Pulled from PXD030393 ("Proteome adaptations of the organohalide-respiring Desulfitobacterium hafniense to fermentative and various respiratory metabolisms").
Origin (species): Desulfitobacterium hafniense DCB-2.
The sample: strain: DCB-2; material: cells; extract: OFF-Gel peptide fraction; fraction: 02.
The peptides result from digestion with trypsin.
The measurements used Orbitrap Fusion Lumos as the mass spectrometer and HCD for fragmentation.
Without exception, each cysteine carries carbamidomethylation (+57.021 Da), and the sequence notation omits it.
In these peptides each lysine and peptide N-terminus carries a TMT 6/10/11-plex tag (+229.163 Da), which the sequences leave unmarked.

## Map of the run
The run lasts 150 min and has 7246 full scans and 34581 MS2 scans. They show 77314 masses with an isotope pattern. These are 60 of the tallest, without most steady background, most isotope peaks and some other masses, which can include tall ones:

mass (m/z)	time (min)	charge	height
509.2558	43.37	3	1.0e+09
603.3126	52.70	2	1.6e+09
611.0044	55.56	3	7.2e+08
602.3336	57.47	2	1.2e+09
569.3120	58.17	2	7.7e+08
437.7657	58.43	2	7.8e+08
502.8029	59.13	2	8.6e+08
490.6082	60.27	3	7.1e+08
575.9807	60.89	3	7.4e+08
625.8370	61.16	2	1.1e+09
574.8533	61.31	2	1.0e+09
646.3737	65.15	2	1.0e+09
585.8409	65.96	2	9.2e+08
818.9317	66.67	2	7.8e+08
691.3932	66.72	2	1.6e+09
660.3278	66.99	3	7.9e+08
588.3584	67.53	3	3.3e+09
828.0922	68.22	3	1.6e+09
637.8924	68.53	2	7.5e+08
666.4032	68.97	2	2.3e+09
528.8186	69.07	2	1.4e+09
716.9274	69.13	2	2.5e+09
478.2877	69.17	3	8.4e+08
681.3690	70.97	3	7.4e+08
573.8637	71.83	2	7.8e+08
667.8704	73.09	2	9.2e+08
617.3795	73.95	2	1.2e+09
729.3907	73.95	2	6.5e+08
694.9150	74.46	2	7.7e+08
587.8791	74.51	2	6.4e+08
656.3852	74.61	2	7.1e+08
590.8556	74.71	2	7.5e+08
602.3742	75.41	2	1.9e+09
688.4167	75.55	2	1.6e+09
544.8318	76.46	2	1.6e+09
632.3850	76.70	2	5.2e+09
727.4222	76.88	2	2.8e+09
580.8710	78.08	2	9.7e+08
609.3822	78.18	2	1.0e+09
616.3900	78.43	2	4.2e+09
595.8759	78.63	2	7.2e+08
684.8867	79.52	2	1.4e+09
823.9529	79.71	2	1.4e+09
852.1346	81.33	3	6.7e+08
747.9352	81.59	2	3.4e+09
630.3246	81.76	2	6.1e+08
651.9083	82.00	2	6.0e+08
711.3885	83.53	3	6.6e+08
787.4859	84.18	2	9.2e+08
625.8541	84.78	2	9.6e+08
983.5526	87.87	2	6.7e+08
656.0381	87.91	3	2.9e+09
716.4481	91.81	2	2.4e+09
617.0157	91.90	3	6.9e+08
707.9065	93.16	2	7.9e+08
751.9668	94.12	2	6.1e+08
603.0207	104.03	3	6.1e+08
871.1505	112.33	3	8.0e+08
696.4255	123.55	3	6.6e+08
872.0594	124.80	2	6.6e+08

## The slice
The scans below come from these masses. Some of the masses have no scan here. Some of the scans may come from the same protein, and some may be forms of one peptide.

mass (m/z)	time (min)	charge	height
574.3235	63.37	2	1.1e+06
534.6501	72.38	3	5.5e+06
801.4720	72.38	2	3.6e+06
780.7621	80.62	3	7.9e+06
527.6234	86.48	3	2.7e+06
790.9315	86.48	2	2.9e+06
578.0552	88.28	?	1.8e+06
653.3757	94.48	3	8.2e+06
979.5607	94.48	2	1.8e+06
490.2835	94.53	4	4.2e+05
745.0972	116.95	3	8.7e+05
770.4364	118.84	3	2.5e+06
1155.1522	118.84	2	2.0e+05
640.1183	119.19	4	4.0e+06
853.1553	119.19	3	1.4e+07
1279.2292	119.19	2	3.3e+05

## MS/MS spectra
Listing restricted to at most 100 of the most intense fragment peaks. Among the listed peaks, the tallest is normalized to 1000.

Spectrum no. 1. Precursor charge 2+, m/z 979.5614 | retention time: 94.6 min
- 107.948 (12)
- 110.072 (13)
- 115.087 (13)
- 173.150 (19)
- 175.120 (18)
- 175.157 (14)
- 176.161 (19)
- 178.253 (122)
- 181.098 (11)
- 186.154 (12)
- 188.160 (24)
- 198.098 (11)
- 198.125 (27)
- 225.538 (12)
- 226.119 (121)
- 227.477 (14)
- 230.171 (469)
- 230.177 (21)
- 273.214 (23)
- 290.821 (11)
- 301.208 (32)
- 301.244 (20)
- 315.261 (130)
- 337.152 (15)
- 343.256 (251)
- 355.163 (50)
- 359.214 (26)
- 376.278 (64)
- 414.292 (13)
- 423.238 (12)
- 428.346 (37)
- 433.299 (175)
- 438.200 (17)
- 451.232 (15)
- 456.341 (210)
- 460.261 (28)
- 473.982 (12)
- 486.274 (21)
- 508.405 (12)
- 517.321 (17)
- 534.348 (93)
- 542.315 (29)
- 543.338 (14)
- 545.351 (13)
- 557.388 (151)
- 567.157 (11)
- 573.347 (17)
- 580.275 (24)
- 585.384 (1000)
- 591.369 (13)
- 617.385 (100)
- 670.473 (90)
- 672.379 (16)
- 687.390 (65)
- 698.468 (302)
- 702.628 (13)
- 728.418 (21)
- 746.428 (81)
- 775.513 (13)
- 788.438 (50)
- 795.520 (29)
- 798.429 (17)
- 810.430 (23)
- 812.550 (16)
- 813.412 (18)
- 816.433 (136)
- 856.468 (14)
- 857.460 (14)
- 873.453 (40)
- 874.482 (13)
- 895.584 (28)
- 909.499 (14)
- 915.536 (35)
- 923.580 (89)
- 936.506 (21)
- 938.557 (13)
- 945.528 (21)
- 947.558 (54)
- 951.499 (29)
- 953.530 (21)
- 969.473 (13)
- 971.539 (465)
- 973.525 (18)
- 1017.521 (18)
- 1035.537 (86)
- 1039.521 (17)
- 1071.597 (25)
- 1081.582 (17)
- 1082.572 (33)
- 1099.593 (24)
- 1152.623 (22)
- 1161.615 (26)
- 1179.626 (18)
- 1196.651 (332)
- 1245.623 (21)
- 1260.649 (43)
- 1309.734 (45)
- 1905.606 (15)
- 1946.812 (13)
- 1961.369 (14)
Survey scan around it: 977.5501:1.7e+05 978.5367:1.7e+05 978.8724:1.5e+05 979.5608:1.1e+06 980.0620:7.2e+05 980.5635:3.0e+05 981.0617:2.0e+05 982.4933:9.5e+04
Call: LLEIPQPQEM[Oxidation]TGK
ID confidence: firm, 99%
Close rivals: n/a
Source protein: 2,3-bisphosphoglycerate-independent phosphoglycerate mutase (gpmI, B8FXW0)
Assignments:
* 376.278 = y1
* 433.299 = y2
* 534.348 = y3
* 810.430 = y5
* 1035.537 = y7
* 1260.649 = y9
* 343.256 = b1
* 456.341 = b2
* 585.384 = b3
* 698.468 = b4
* 795.520 = b5
* 923.580 = b6
* 517.321 = y3-NH3
* 617.385 = y4-CH4SO
* 746.428 = y5-CH4SO
* 874.482 = y6-CH4SO
* 971.539 = y7-CH4SO
* 1017.521 = y7-H2O
* 1099.593 = y8-CH4SO
* 1196.651 = y9-CH4SO
* 1309.734 = y10-CH4SO
* 315.261 = a1
* 428.346 = a2
* 557.388 = a3
* 670.473 = a4
* 895.584 = a6
* 947.558 = parent-CH4SO(2+)
* 198.125 = int PQ-CO
* 226.119 = int PQ
* 337.152 = int PQE-H2O
* 355.163 = int PQE
* 451.232 = int PQPQ
* 580.275 = int PQPQE
* 230.171 = whole tag

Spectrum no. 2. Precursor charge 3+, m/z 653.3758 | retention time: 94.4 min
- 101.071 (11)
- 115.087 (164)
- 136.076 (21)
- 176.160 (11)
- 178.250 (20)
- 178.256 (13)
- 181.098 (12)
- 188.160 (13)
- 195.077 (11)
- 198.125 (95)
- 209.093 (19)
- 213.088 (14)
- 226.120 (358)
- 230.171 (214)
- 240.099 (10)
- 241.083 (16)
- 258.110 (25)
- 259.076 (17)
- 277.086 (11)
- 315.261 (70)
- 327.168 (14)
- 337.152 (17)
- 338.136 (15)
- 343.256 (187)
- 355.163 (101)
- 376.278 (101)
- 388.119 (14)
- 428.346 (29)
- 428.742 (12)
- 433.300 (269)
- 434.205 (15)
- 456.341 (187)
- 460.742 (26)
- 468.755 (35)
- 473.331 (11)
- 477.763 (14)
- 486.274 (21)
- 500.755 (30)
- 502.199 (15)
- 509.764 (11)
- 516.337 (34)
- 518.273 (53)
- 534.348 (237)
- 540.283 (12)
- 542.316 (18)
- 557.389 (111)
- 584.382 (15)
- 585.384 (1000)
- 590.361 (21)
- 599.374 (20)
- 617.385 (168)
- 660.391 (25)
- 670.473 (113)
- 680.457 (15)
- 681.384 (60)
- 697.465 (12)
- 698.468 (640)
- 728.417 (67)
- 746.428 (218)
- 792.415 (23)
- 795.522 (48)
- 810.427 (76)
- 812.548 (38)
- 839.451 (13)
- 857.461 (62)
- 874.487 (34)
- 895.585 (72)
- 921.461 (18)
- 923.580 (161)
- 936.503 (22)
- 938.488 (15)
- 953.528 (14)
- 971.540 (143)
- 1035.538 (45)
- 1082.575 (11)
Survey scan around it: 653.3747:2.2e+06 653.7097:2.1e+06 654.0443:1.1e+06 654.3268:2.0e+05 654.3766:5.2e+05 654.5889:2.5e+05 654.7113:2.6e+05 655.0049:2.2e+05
Same neutral mass as scan 1, at another charge and at about the same time. Shared peaks include that scan's b4, b5, b6, y1, y2, y3, y5 and y7.
Call: LLEIPQPQEM[Oxidation]TGK
ID confidence: firm, 99%
Close rivals: n/a
Source protein: 2,3-bisphosphoglycerate-independent phosphoglycerate mutase (gpmI, B8FXW0)
Assignments:
* 376.278 = y1
* 433.300 = y2
* 534.348 = y3
* 681.384 = y4
* 810.427 = y5
* 938.488 = y6
* 1035.538 = y7
* 518.273 = y7(2+)
* 343.256 = b1
* 456.341 = b2
* 585.384 = b3
* 698.468 = b4
* 795.522 = b5
* 923.580 = b6
* 516.337 = y3-H2O
* 617.385 = y4-CH4SO
* 746.428 = y5-CH4SO
* 792.415 = y5-H2O
* 874.487 = y6-CH4SO
* 921.461 = y6-NH3
* 460.742 = y6-H2O(2+)
* 971.540 = y7-CH4SO
* 486.274 = y7-CH4SO(2+)
* 509.764 = y7-NH3(2+)
* 680.457 = b4-H2O
* 315.261 = a1
* 428.346 = a2
* 557.389 = a3
* 670.473 = a4
* 895.585 = a6
* 198.125 = int PQ-CO
* 226.120 = int PQ
* 240.099 = int QE-H2O
* 258.110 = int QE
* 259.076 = int EM[Oxidation]-H2O
* 277.086 = int EM[Oxidation]
* 337.152 = int PQE-H2O
* 355.163 = int PQE
* 502.199 = int PQEM[Oxidation]
* 101.071 = imm(Q)
* 230.171 = whole tag

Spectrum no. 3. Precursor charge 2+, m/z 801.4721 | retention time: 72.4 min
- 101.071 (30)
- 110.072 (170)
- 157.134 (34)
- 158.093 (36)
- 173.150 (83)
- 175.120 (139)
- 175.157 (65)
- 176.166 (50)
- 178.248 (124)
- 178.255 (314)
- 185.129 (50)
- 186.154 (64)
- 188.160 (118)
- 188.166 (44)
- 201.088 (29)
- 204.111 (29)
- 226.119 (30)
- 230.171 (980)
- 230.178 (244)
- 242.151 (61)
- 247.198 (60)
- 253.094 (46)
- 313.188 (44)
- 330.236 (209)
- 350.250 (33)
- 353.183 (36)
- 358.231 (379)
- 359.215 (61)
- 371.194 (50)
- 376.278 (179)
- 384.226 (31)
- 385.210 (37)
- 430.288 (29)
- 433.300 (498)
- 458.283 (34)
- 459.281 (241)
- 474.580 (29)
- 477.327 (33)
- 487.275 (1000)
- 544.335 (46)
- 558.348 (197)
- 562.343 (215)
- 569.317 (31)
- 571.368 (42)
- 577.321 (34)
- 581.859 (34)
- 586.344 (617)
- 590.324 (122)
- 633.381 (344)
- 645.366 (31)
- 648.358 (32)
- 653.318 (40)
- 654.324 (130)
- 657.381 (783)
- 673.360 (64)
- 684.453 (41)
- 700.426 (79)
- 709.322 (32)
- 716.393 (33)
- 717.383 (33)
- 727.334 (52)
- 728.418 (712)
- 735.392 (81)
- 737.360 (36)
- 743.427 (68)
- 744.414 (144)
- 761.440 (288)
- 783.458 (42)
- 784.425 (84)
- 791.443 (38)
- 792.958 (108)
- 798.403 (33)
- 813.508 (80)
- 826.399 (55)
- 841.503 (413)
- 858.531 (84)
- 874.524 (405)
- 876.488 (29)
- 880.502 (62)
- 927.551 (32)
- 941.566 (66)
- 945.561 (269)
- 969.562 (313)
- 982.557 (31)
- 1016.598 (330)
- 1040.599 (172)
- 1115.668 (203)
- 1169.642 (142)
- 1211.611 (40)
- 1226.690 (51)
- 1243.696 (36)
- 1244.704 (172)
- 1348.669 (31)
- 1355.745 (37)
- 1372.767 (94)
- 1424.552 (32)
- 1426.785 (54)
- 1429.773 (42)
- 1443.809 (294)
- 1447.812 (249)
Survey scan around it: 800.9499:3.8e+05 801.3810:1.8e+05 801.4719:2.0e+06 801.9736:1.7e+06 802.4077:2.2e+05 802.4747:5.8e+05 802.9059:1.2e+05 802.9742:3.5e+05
Call: QEVAALQAEGK
ID confidence: firm, 99%
Close rivals: n/a
Source protein: Bifunctional protein FolD 1 (folD1, Q24ZZ6)
Assignments:
* 376.278 = y1
* 433.300 = y2
* 562.343 = y3
* 633.381 = y4
* 761.440 = y5
* 874.524 = y6
* 945.561 = y7
* 1016.598 = y8
* 1115.668 = y9
* 1244.704 = y10
* 358.231 = b1
* 487.275 = b2
* 586.344 = b3
* 657.381 = b4
* 728.418 = b5
* 841.503 = b6
* 969.562 = b7
* 1040.599 = b8
* 1169.642 = b9
* 544.335 = y3-H2O
* 743.427 = y5-H2O
* 744.414 = y5-NH3
* 927.551 = y7-H2O
* 1226.690 = y10-H2O
* 569.317 = b3-NH3
* 330.236 = a1
* 459.281 = a2
* 558.348 = a3
* 700.426 = a5
* 813.508 = a6
* 941.566 = a7
* 792.958 = parent-NH3(2+)
* 157.134 = int AL-CO
* 185.129 = int AL
* 201.088 = int AE
* 242.151 = int LQ
* 313.188 = int ALQ
* 371.194 = int EVAA
* 384.226 = int AALQ
* 101.071 = imm(Q)
* 230.171 = whole tag

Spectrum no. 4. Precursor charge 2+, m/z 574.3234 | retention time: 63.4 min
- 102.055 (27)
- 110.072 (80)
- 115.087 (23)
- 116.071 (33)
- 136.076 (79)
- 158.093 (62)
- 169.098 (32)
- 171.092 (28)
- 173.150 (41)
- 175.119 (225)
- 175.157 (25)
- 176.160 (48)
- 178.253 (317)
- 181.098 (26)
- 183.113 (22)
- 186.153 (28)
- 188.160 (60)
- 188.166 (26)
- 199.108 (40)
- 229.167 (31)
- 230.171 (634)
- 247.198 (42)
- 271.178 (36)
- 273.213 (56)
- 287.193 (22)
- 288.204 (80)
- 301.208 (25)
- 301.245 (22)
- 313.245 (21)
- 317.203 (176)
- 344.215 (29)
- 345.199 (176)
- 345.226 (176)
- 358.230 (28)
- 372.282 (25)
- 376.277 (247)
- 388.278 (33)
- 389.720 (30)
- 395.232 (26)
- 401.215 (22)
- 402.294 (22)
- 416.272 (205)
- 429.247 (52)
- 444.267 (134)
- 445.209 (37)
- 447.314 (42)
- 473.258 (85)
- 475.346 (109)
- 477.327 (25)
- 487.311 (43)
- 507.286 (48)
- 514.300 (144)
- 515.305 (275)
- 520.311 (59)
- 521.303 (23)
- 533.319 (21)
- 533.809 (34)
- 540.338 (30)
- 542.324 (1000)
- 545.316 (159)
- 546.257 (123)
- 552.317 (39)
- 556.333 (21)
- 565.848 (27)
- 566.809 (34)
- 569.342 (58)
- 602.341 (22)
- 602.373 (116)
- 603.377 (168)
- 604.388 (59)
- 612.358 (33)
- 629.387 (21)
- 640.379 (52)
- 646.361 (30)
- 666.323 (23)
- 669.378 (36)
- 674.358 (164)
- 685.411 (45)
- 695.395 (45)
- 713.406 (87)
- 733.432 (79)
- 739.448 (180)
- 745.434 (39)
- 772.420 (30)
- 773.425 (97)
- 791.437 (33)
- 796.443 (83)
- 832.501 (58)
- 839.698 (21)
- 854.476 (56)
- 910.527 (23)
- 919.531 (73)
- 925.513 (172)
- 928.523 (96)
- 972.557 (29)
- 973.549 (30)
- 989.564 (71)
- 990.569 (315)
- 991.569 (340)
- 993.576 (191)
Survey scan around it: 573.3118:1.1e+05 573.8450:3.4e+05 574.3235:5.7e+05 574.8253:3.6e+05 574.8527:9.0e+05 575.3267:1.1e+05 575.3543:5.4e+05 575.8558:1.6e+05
Call: DVAPTM[Oxidation]LR
ID confidence: firm, 99%
Close rivals: n/a
Source protein: 2,3-bisphosphoglycerate-independent phosphoglycerate mutase (gpmI, B8FXW0)
Assignments:
* 175.119 = y1
* 288.204 = y2
* 345.199 = b1
* 444.267 = b2
* 515.305 = b3
* 612.358 = b4
* 713.406 = b5
* 158.093 = y1-NH3
* 271.178 = y2-NH3
* 569.342 = y5-CH4SO
* 640.379 = y6-CH4SO
* 739.448 = y7-CH4SO
* 695.395 = b5-H2O
* 796.443 = b6-CH4SO
* 317.203 = a1
* 416.272 = a2
* 487.311 = a3
* 685.411 = a5
* 542.324 = parent-CH4SO(2+)
* 230.171 = whole tag

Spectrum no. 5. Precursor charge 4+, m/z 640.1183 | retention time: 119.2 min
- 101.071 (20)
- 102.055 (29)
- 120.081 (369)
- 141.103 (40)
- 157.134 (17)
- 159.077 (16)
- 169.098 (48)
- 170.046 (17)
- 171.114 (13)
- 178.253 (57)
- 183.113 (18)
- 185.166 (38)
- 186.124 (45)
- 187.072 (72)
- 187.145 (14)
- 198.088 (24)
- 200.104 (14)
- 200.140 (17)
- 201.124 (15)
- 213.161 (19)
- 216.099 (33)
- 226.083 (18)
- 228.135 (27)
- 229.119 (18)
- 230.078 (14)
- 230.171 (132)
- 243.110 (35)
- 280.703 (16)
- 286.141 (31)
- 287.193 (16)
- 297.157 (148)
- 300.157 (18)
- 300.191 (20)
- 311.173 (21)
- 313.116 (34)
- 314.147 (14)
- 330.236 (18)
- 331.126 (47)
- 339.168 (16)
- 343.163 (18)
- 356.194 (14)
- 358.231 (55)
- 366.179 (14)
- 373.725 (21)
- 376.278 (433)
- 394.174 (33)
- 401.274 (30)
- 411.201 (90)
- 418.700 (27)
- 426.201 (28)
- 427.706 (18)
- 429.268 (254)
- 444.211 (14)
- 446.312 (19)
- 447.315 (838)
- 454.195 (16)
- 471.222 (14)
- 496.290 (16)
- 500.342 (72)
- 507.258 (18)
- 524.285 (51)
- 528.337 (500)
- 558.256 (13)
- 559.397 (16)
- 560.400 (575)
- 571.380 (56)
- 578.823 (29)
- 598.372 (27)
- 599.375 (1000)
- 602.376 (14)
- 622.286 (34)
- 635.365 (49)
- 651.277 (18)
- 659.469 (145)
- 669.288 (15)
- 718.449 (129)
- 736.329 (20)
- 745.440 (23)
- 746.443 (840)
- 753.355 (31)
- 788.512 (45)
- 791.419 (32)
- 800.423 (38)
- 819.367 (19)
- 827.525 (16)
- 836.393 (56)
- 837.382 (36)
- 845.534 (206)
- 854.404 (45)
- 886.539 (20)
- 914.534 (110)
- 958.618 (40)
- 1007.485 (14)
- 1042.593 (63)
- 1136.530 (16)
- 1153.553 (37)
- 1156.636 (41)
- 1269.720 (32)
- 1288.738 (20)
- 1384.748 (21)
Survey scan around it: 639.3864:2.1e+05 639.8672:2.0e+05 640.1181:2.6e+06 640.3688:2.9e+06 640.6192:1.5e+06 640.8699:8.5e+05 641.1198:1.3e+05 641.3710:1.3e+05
Call: GAAVAFPAQNLDNTLGEVLAK
ID confidence: firm, 99%
Close rivals: n/a
Source protein: 2,3-bisphosphoglycerate-independent phosphoglycerate mutase (gpmI, B8FXW0)
Assignments:
* 376.278 = y1
* 447.315 = y2
* 560.400 = y3
* 280.703 = y3(2+)
* 659.469 = y4
* 330.236 = y4(2+)
* 788.512 = y5
* 845.534 = y6
* 958.618 = y7
* 1288.738 = y10
* 287.193 = b1
* 358.231 = b2
* 429.268 = b3
* 528.337 = b4
* 599.375 = b5
* 746.443 = b6
* 914.534 = b8
* 1042.593 = b9
* 1156.636 = b10
* 1269.720 = b11
* 1384.748 = b12
* 827.525 = y6-H2O
* 401.274 = a3
* 500.342 = a4
* 571.380 = a5
* 718.449 = a6
* 886.539 = a8
* 141.103 = int PA-CO
* 159.077 = int GE-CO
* 169.098 = int PA
* 171.114 = int AV
* 185.166 = int VL-CO
* 187.072 = int GE
* 198.088 = int NT-H2O
* 200.104 = int AQ
* 200.140 = int NL-CO
* 201.124 = int LD-CO
* 213.161 = int VL
* 216.099 = int NT
* 228.135 = int NL
* 229.119 = int LD
* 230.078 = int DN
* 243.110 = int QN
* 286.141 = int GEV
* 297.157 = int PAQ
* 300.157 = int LGE
* 313.116 = int DNT-H2O
* 314.147 = int AQN
* 331.126 = int DNT
* 343.163 = int NLD
* 356.194 = int QNL
* 411.201 = int PAQN
* 444.211 = int LDNT
* 471.222 = int QNLD
* 524.285 = int PAQNL
* 101.071 = imm(Q)
* 102.055 = imm(E)
* 120.081 = imm(F)
* 230.171 = whole tag

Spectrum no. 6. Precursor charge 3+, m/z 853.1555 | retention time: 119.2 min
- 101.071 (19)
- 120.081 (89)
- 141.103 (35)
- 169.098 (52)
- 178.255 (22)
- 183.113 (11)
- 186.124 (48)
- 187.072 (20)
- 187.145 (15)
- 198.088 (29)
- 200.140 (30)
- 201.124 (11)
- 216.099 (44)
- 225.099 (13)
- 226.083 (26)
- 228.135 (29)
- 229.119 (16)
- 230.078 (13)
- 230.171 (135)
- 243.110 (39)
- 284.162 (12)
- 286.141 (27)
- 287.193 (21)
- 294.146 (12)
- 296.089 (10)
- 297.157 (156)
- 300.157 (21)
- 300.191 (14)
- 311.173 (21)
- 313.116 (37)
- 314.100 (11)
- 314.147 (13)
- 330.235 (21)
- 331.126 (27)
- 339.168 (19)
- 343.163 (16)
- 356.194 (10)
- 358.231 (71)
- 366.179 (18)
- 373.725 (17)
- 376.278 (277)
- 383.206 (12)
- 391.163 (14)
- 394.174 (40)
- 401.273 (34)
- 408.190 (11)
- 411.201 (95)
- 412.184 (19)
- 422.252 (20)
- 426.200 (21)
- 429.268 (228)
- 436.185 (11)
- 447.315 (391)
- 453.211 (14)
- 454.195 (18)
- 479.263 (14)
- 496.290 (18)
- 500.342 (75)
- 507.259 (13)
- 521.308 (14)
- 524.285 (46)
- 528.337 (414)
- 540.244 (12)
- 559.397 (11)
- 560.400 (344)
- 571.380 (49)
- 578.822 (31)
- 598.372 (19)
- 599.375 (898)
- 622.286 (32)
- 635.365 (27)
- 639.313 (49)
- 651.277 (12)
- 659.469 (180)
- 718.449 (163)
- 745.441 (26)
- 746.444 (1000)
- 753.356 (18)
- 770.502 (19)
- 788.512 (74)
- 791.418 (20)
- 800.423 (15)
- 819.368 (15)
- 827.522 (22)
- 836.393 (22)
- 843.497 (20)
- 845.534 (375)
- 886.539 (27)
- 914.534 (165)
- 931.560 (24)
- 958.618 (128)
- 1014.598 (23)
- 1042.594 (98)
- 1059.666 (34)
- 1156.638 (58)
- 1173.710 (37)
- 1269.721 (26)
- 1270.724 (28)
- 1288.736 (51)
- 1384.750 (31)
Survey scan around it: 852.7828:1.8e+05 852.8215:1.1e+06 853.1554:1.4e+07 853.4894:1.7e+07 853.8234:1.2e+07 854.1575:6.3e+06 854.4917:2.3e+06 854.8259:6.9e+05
The same neutral mass as scan 5, at another charge and at about the same time. The peaks in common include scan 5's y2, y3, y4, y4(2+), y5, y6, y7 and y10.
Call: GAAVAFPAQNLDNTLGEVLAK
ID confidence: firm, 99%
Close rivals: n/a
Source protein: 2,3-bisphosphoglycerate-independent phosphoglycerate mutase (gpmI, B8FXW0)
Assignments:
* 376.278 = y1
* 447.315 = y2
* 560.400 = y3
* 659.469 = y4
* 330.235 = y4(2+)
* 788.512 = y5
* 845.534 = y6
* 958.618 = y7
* 1059.666 = y8
* 1173.710 = y9
* 1288.736 = y10
* 287.193 = b1
* 358.231 = b2
* 429.268 = b3
* 528.337 = b4
* 599.375 = b5
* 746.444 = b6
* 843.497 = b7
* 914.534 = b8
* 1042.594 = b9
* 1156.638 = b10
* 1269.721 = b11
* 1384.750 = b12
* 770.502 = y5-H2O
* 827.522 = y6-H2O
* 1270.724 = y10-H2O
* 401.273 = a3
* 500.342 = a4
* 571.380 = a5
* 718.449 = a6
* 886.539 = a8
* 1014.598 = a9
* 141.103 = int PA-CO
* 169.098 = int PA
* 187.072 = int GE
* 198.088 = int NT-H2O
* 200.140 = int NL-CO
* 201.124 = int LD-CO
* 216.099 = int NT
* 228.135 = int NL
* 229.119 = int LD
* 230.078 = int DN
* 243.110 = int QN
* 286.141 = int GEV
* 297.157 = int PAQ
* 300.157 = int LGE
* 313.116 = int DNT-H2O
* 314.147 = int AQN
* 331.126 = int DNT
* 343.163 = int NLD
* 356.194 = int QNL
* 411.201 = int PAQN
* 524.285 = int PAQNL
* 639.313 = int PAQNLD
* 101.071 = imm(Q)
* 120.081 = imm(F)
* 230.171 = whole tag

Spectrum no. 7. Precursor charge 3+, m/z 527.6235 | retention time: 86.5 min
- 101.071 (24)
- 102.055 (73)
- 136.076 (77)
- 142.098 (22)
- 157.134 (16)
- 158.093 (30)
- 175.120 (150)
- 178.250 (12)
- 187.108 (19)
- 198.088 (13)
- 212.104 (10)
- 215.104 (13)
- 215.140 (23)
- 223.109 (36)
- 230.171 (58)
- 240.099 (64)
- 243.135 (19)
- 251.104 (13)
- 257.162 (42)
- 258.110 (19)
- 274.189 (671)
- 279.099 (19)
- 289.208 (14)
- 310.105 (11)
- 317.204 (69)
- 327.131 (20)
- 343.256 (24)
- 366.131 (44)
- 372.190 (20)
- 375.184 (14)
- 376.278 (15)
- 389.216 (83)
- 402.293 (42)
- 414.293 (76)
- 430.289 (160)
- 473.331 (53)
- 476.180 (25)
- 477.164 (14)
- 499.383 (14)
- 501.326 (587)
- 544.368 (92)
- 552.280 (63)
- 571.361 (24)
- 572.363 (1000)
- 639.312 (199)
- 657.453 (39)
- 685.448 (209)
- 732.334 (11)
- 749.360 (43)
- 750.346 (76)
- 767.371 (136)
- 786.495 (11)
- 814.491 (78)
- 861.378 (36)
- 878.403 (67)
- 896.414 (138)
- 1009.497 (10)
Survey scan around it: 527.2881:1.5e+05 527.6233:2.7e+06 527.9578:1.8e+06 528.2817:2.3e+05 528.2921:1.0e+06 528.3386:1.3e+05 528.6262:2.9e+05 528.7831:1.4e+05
Call: SLAAIEQSYDVR
ID confidence: firm, 99%
Close rivals: n/a
Source protein: 2,3-bisphosphoglycerate-independent phosphoglycerate mutase (gpmI, B8FXW0)
Assignments:
* 175.120 = y1
* 274.189 = y2
* 389.216 = y3
* 552.280 = y4
* 639.312 = y5
* 767.371 = y6
* 896.414 = y7
* 1009.497 = y8
* 317.204 = b1
* 430.289 = b2
* 501.326 = b3
* 572.363 = b4
* 685.448 = b5
* 814.491 = b6
* 158.093 = y1-NH3
* 257.162 = y2-NH3
* 372.190 = y3-NH3
* 749.360 = y6-H2O
* 750.346 = y6-NH3
* 375.184 = y6-H2O(2+)
* 878.403 = y7-H2O
* 289.208 = a1
* 402.293 = a2
* 473.331 = a3
* 544.368 = a4
* 657.453 = a5
* 786.495 = a6
* 187.108 = int DV-CO
* 215.104 = int DV
* 215.140 = int IE-CO
* 223.109 = int SY-CO
* 240.099 = int EQ-H2O
* 243.135 = int IE
* 251.104 = int SY
* 258.110 = int EQ
* 279.099 = int YD
* 366.131 = int SYD
* 101.071 = imm(Q)
* 102.055 = imm(E)
* 136.076 = imm(Y)
* 230.171 = whole tag

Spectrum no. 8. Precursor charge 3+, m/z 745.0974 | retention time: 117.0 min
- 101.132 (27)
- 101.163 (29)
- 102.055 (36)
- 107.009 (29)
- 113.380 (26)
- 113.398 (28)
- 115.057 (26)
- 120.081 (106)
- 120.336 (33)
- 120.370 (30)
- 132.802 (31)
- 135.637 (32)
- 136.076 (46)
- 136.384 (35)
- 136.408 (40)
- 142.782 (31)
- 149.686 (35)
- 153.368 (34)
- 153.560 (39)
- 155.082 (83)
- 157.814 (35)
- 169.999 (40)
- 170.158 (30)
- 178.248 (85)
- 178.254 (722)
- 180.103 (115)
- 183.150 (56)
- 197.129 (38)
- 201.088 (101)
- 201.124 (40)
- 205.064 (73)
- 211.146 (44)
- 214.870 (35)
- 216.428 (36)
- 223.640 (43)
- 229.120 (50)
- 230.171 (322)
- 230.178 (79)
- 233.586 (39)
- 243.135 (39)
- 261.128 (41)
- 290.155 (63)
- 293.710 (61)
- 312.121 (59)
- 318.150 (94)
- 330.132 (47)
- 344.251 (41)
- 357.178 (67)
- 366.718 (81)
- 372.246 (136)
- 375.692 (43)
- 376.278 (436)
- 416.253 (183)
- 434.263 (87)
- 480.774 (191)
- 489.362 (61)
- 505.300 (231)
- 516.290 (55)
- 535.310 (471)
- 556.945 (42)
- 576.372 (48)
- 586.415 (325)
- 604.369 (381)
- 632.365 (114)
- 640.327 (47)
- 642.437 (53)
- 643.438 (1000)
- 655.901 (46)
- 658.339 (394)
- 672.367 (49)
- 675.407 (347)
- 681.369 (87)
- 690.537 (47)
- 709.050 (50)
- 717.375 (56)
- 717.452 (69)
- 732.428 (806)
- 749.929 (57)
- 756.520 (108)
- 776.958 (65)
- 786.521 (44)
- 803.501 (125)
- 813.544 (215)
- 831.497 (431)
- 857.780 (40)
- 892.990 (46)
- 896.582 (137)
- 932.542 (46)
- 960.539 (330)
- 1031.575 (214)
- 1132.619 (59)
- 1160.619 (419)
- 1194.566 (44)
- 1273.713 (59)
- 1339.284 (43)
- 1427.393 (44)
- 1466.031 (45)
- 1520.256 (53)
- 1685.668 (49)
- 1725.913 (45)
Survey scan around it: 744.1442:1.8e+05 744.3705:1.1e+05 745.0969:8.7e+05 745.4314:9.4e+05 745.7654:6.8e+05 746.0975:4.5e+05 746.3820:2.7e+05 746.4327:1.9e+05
Call: GFAVAGVEAELM[Oxidation]GIGPIK
ID confidence: firm, 99%
Close rivals: n/a
Source protein: Acetyl-CoA acetyltransferase (Dhaf_4531, B8FWN4)
Assignments:
* 376.278 = y1
* 489.362 = y2
* 586.415 = y3
* 293.710 = y3(2+)
* 643.438 = y4
* 756.520 = y5
* 813.544 = y6
* 434.263 = b2
* 505.300 = b3
* 604.369 = b4
* 675.407 = b5
* 732.428 = b6
* 831.497 = b7
* 960.539 = b8
* 1031.575 = b9
* 1160.619 = b10
* 1273.713 = b11
* 896.582 = y7-CH4SO
* 416.253 = b2-H2O
* 576.372 = a4
* 803.501 = a7
* 932.542 = a8
* 1132.619 = a10
* 155.082 = int GP
* 183.150 = int PI-CO
* 201.088 = int EA
* 201.124 = int VE-CO
* 205.064 = int M[Oxidation]G
* 211.146 = int PI
* 229.120 = int VE
* 243.135 = int EL
* 261.128 = int LM[Oxidation]
* 312.121 = int EAE-H2O
* 318.150 = int LM[Oxidation]G
* 330.132 = int EAE
* 357.178 = int AGVE
* 102.055 = imm(E)
* 120.081 = imm(F)
* 230.171 = whole tag

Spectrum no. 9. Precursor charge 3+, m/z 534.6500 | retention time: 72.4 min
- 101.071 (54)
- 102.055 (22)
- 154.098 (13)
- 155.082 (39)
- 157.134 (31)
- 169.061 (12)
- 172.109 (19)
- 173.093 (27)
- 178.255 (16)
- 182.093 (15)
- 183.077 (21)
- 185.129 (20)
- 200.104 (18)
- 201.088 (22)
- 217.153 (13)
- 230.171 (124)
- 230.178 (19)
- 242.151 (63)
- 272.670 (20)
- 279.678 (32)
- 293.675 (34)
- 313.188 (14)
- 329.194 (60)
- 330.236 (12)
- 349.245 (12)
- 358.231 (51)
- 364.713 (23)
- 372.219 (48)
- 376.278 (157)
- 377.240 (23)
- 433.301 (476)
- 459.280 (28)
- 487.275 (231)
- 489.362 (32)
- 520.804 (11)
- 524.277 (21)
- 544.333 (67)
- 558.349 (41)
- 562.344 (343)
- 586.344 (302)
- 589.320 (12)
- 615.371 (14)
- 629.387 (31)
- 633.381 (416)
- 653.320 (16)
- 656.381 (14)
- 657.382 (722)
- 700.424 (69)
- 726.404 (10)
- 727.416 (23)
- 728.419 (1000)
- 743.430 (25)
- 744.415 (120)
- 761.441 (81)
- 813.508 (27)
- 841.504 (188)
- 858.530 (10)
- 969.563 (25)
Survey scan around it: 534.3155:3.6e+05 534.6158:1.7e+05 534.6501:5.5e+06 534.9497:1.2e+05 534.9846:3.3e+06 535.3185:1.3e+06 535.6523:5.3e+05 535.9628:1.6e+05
The same neutral mass as scan 3, at another charge and at about the same time. Recurring here: scan 3's b5, b6, b7, y1, y2, y3, y4 and y5.
Call: QEVAALQAEGK
ID confidence: firm, 99%
Close rivals: n/a
Source protein: Bifunctional protein FolD 1 (folD1, Q24ZZ6)
Assignments:
* 376.278 = y1
* 433.301 = y2
* 217.153 = y2(2+)
* 562.344 = y3
* 633.381 = y4
* 761.441 = y5
* 358.231 = b1
* 487.275 = b2
* 586.344 = b3
* 657.382 = b4
* 728.419 = b5
* 841.504 = b6
* 969.563 = b7
* 544.333 = y3-H2O
* 272.670 = y3-H2O(2+)
* 615.371 = y4-H2O
* 743.430 = y5-H2O
* 744.415 = y5-NH3
* 372.219 = y5-H2O(2+)
* 330.236 = a1
* 459.280 = a2
* 558.349 = a3
* 629.387 = a4
* 700.424 = a5
* 813.508 = a6
* 157.134 = int AL-CO
* 172.109 = int QA-CO
* 173.093 = int AE-CO
* 183.077 = int AE-H2O
* 185.129 = int AL
* 200.104 = int QA
* 201.088 = int AE
* 242.151 = int LQ
* 313.188 = int ALQ
* 101.071 = imm(Q)
* 102.055 = imm(E)
* 230.171 = whole tag

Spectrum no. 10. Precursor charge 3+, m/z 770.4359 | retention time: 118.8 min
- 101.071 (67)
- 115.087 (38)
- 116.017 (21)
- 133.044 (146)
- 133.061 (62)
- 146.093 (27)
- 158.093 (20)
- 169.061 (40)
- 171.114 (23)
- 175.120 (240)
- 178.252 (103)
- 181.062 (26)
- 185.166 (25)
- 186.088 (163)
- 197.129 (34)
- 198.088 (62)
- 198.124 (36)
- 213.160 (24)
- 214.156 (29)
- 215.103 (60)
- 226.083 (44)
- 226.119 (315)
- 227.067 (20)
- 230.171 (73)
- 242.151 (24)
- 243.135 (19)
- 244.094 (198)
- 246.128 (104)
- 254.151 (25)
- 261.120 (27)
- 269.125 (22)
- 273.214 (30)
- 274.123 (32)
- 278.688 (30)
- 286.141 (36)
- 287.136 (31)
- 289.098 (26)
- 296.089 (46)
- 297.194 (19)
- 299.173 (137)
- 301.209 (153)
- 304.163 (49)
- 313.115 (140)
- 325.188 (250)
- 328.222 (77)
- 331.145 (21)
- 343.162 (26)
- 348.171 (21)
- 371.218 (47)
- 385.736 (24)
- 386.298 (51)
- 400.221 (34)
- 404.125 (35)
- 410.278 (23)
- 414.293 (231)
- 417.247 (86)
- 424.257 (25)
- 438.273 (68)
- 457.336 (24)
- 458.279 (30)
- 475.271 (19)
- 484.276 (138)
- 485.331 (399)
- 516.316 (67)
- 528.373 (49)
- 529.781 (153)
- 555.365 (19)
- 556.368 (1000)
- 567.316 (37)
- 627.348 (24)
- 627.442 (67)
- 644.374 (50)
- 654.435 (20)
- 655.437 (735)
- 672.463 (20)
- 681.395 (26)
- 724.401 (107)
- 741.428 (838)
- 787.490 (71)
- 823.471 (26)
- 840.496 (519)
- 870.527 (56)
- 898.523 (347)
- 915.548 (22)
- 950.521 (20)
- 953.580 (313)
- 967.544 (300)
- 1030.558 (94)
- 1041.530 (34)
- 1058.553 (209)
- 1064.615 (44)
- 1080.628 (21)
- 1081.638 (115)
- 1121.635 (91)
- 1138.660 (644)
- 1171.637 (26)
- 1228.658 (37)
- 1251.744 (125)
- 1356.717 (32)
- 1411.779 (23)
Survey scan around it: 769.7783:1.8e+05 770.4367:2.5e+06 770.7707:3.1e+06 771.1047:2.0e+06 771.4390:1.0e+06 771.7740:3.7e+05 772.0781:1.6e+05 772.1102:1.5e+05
Call: AIAAVDQCIGQIVPQVLER
ID confidence: firm, 99%
Close rivals: n/a
Source protein: 2,3-bisphosphoglycerate-independent phosphoglycerate mutase (gpmI, B8FXW0)
Assignments:
* 175.120 = y1
* 304.163 = y2
* 417.247 = y3
* 516.316 = y4
* 644.374 = y5
* 741.428 = y6
* 371.218 = y6(2+)
* 840.496 = y7
* 953.580 = y8
* 1081.638 = y9
* 1138.660 = y10
* 1251.744 = y11
* 1411.779 = y12
* 301.209 = b1
* 414.293 = b2
* 485.331 = b3
* 556.368 = b4
* 655.437 = b5
* 898.523 = b7
* 1058.553 = b8
* 1171.637 = b9
* 1228.658 = b10
* 1356.717 = b11
* 158.093 = y1-NH3
* 287.136 = y2-NH3
* 400.221 = y3-NH3
* 627.348 = y5-NH3
* 724.401 = y6-NH3
* 823.471 = y7-NH3
* 1064.615 = y9-NH3
* 1121.635 = y10-NH3
* 1041.530 = b8-NH3
* 273.214 = a1
* 386.298 = a2
* 457.336 = a3
* 528.373 = a4
* 627.442 = a5
* 870.527 = a7
* 1030.558 = a8
* 171.114 = int AV
* 185.166 = int IV-CO
* 186.088 = int GQ
* 197.129 = int VP
* 198.124 = int PQ-CO
* 213.160 = int IV
* 214.156 = int QI-CO
* 215.103 = int VD
* 226.119 = int PQ
* 242.151 = int QI
* 243.135 = int LE
* 244.094 = int DQ
* 246.128 = int CI-CO
* 274.123 = int CI
* 286.141 = int AVD
* 289.098 = int QC
* 299.173 = int IGQ
* 325.188 = int VPQ
* 331.145 = int CIG
* 343.162 = int VDQ
* 404.125 = int DQC
* 424.257 = int VPQV
* 438.273 = int QIVP
* 567.316 = int PQVLE
* 101.071 = imm(Q)
* 133.044 = imm(C(cam))
* 230.171 = whole tag

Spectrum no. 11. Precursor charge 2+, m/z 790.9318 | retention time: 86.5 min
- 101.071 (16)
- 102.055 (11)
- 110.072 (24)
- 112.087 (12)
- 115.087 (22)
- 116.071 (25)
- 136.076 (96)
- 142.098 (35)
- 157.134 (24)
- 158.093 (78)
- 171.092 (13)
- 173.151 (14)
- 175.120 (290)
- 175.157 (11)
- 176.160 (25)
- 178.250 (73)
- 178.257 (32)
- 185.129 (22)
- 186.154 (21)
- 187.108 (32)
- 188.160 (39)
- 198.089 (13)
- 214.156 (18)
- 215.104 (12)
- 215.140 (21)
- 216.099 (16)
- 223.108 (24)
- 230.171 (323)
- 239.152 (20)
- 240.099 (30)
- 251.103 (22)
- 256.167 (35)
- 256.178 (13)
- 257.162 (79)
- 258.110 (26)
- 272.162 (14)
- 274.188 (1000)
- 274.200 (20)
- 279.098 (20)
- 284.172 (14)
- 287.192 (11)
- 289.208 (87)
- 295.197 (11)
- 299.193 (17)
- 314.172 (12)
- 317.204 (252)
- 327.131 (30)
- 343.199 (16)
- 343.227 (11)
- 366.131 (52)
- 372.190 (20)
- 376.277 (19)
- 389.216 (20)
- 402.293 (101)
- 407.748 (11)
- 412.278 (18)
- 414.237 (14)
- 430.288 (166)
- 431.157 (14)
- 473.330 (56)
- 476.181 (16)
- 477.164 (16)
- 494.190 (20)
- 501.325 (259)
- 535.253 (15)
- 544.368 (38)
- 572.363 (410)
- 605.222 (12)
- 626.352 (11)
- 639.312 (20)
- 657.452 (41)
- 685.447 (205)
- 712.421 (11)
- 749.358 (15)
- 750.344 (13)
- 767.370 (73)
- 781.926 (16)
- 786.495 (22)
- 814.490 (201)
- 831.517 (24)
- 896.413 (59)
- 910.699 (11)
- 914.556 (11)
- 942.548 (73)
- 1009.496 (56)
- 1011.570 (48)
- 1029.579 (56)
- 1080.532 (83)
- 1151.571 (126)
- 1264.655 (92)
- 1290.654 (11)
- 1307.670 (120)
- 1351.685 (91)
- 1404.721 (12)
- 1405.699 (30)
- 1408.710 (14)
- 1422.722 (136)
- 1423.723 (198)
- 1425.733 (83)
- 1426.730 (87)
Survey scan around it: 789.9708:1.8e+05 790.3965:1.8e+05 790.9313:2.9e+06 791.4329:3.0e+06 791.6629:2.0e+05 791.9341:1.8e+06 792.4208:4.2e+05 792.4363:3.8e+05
Same neutral mass as scan 7, in a different charge state and at about the same time. Shared peaks include scan 7's b6, y1, y2, y3, y5, y6, y7 and y8.
Call: SLAAIEQSYDVR
ID confidence: firm, 99%
Close rivals: n/a
Source protein: 2,3-bisphosphoglycerate-independent phosphoglycerate mutase (gpmI, B8FXW0)
Assignments:
* 175.120 = y1
* 274.188 = y2
* 389.216 = y3
* 639.312 = y5
* 767.370 = y6
* 896.413 = y7
* 1009.496 = y8
* 1080.532 = y9
* 1151.571 = y10
* 1264.655 = y11
* 317.204 = b1
* 430.288 = b2
* 501.325 = b3
* 572.363 = b4
* 685.447 = b5
* 814.490 = b6
* 942.548 = b7
* 1029.579 = b8
* 1307.670 = b10
* 158.093 = y1-NH3
* 256.178 = y2-H2O
* 257.162 = y2-NH3
* 372.190 = y3-NH3
* 535.253 = y4-NH3
* 749.358 = y6-H2O
* 750.344 = y6-NH3
* 412.278 = b2-H2O
* 1011.570 = b8-H2O
* 1290.654 = b10-NH3
* 289.208 = a1
* 402.293 = a2
* 473.330 = a3
* 544.368 = a4
* 657.452 = a5
* 786.495 = a6
* 914.556 = a7
* 781.926 = parent-H2O(2+)
* 157.134 = int LA-CO
* 185.129 = int LA
* 187.108 = int DV-CO
* 198.089 = int QS-H2O
* 215.104 = int DV
* 216.099 = int QS
* 223.108 = int SY-CO
* 240.099 = int EQ-H2O
* 251.103 = int SY
* 256.167 = int LAA
* 258.110 = int EQ
* 279.098 = int YD
* 314.172 = int AIE
* 366.131 = int SYD
* 494.190 = int QSYD
* 101.071 = imm(Q)
* 102.055 = imm(E)
* 112.087 = imm(R-NH3)
* 136.076 = imm(Y)
* 230.171 = whole tag

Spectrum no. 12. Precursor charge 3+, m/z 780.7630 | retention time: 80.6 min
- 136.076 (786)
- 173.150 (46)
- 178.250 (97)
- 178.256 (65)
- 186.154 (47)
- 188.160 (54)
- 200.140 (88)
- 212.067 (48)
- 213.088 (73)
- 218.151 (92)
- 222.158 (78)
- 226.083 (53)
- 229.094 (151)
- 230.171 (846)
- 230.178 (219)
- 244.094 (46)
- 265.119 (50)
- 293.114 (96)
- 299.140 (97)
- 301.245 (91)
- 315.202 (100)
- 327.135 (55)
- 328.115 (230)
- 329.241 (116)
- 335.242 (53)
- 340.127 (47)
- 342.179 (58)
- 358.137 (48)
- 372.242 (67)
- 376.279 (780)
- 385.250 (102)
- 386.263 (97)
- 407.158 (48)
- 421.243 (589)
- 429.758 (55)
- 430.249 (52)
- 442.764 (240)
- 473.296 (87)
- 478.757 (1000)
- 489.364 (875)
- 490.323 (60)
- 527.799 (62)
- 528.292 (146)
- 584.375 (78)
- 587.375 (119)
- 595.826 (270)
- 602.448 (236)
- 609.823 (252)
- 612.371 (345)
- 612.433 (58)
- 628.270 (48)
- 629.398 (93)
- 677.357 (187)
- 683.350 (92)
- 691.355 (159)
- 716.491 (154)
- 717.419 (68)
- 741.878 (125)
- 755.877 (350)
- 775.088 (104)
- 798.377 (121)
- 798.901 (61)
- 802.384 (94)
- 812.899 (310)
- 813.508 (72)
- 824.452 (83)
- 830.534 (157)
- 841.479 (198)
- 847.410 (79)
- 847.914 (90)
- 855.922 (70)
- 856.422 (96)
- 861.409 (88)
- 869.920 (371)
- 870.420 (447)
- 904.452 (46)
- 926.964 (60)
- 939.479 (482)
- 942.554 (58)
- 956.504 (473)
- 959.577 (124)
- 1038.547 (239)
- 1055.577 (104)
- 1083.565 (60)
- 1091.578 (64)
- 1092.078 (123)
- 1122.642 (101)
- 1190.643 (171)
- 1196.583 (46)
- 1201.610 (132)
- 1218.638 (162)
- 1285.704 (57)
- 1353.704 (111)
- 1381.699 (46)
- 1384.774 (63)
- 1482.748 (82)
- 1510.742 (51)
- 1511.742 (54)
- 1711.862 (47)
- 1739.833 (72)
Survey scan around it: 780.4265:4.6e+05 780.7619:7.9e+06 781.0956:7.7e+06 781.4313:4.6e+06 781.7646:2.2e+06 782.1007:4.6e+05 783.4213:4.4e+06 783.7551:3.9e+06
Call: VGSRPDDVYYENNIIK
ID confidence: firm, 99%
Close rivals: n/a
Source protein: Bifunctional protein FolD 1 (folD1, Q24ZZ6)
Assignments:
* 376.279 = y1
* 489.364 = y2
* 602.448 = y3
* 716.491 = y4
* 830.534 = y5
* 959.577 = y6
* 1122.642 = y7
* 1285.704 = y8
* 1384.774 = y9
* 329.241 = b1
* 386.263 = b2
* 473.296 = b3
* 629.398 = b4
* 315.202 = b4(2+)
* 841.479 = b6
* 421.243 = b6(2+)
* 956.504 = b7
* 478.757 = b7(2+)
* 1055.577 = b8
* 528.292 = b8(2+)
* 1218.638 = b9
* 609.823 = b9(2+)
* 1381.699 = b10
* 691.355 = b10(2+)
* 1510.742 = b11
* 755.877 = b11(2+)
* 812.899 = b12(2+)
* 869.920 = b13(2+)
* 813.508 = y5-NH3
* 942.554 = y6-NH3
* 612.371 = b4-NH3
* 824.452 = b6-NH3
* 939.479 = b7-NH3
* 1038.547 = b8-NH3
* 1201.610 = b9-NH3
* 861.409 = b13-NH3(2+)
* 301.245 = a1
* 1190.643 = a9
* 1353.704 = a10
* 1482.748 = a11
* 775.088 = parent-NH3(3+)
* 213.088 = int PD
* 226.083 = int EN-H2O
* 229.094 = int NN
* 244.094 = int EN
* 265.119 = int YE-CO
* 293.114 = int YE
* 299.140 = int YY-CO
* 327.135 = int YY
* 328.115 = int PDD
* 340.127 = int ENN-H2O
* 342.179 = int NNI
* 358.137 = int ENN
* 407.158 = int YEN
* 136.076 = imm(Y)
* 230.171 = whole tag
* 870.420 = b13(2+) 13C
* 1511.742 = b11 13C

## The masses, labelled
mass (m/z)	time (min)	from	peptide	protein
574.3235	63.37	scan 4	DVAPTM[Oxidation]LR	gpmI
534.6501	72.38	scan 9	QEVAALQAEGK	folD1
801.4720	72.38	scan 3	QEVAALQAEGK	folD1
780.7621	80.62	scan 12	VGSRPDDVYYENNIIK	folD1
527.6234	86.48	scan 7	SLAAIEQSYDVR	gpmI
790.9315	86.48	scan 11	SLAAIEQSYDVR	gpmI
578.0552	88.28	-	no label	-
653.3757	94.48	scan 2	LLEIPQPQEM[Oxidation]TGK	gpmI
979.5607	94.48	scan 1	LLEIPQPQEM[Oxidation]TGK	gpmI
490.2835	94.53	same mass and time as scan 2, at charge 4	LLEIPQPQEM[Oxidation]TGK	gpmI
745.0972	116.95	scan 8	GFAVAGVEAELM[Oxidation]GIGPIK	Acetyl-CoA acetyltransferase (B8FWN4)
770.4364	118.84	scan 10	AIAAVDQCIGQIVPQVLER	gpmI
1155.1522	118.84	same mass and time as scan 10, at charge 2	AIAAVDQCIGQIVPQVLER	gpmI
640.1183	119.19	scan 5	GAAVAFPAQNLDNTLGEVLAK	gpmI
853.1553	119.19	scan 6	GAAVAFPAQNLDNTLGEVLAK	gpmI
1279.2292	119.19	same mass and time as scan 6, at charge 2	GAAVAFPAQNLDNTLGEVLAK	gpmI

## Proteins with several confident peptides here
- Scans 1, 2, 4, 5, 6, 7, 10 and 11: 5 peptides of 2,3-bisphosphoglycerate-independent phosphoglycerate mutase (gpmI, B8FXW0). These scans cover residues 214-225, 300-320, 414-432 and 487-507 of its 511 residues.
- Scans 3, 9 and 12: 2 peptides of Bifunctional protein FolD 1 (folD1, Q24ZZ6). These scans cover residues 20-30 and 39-54 of its 281 residues.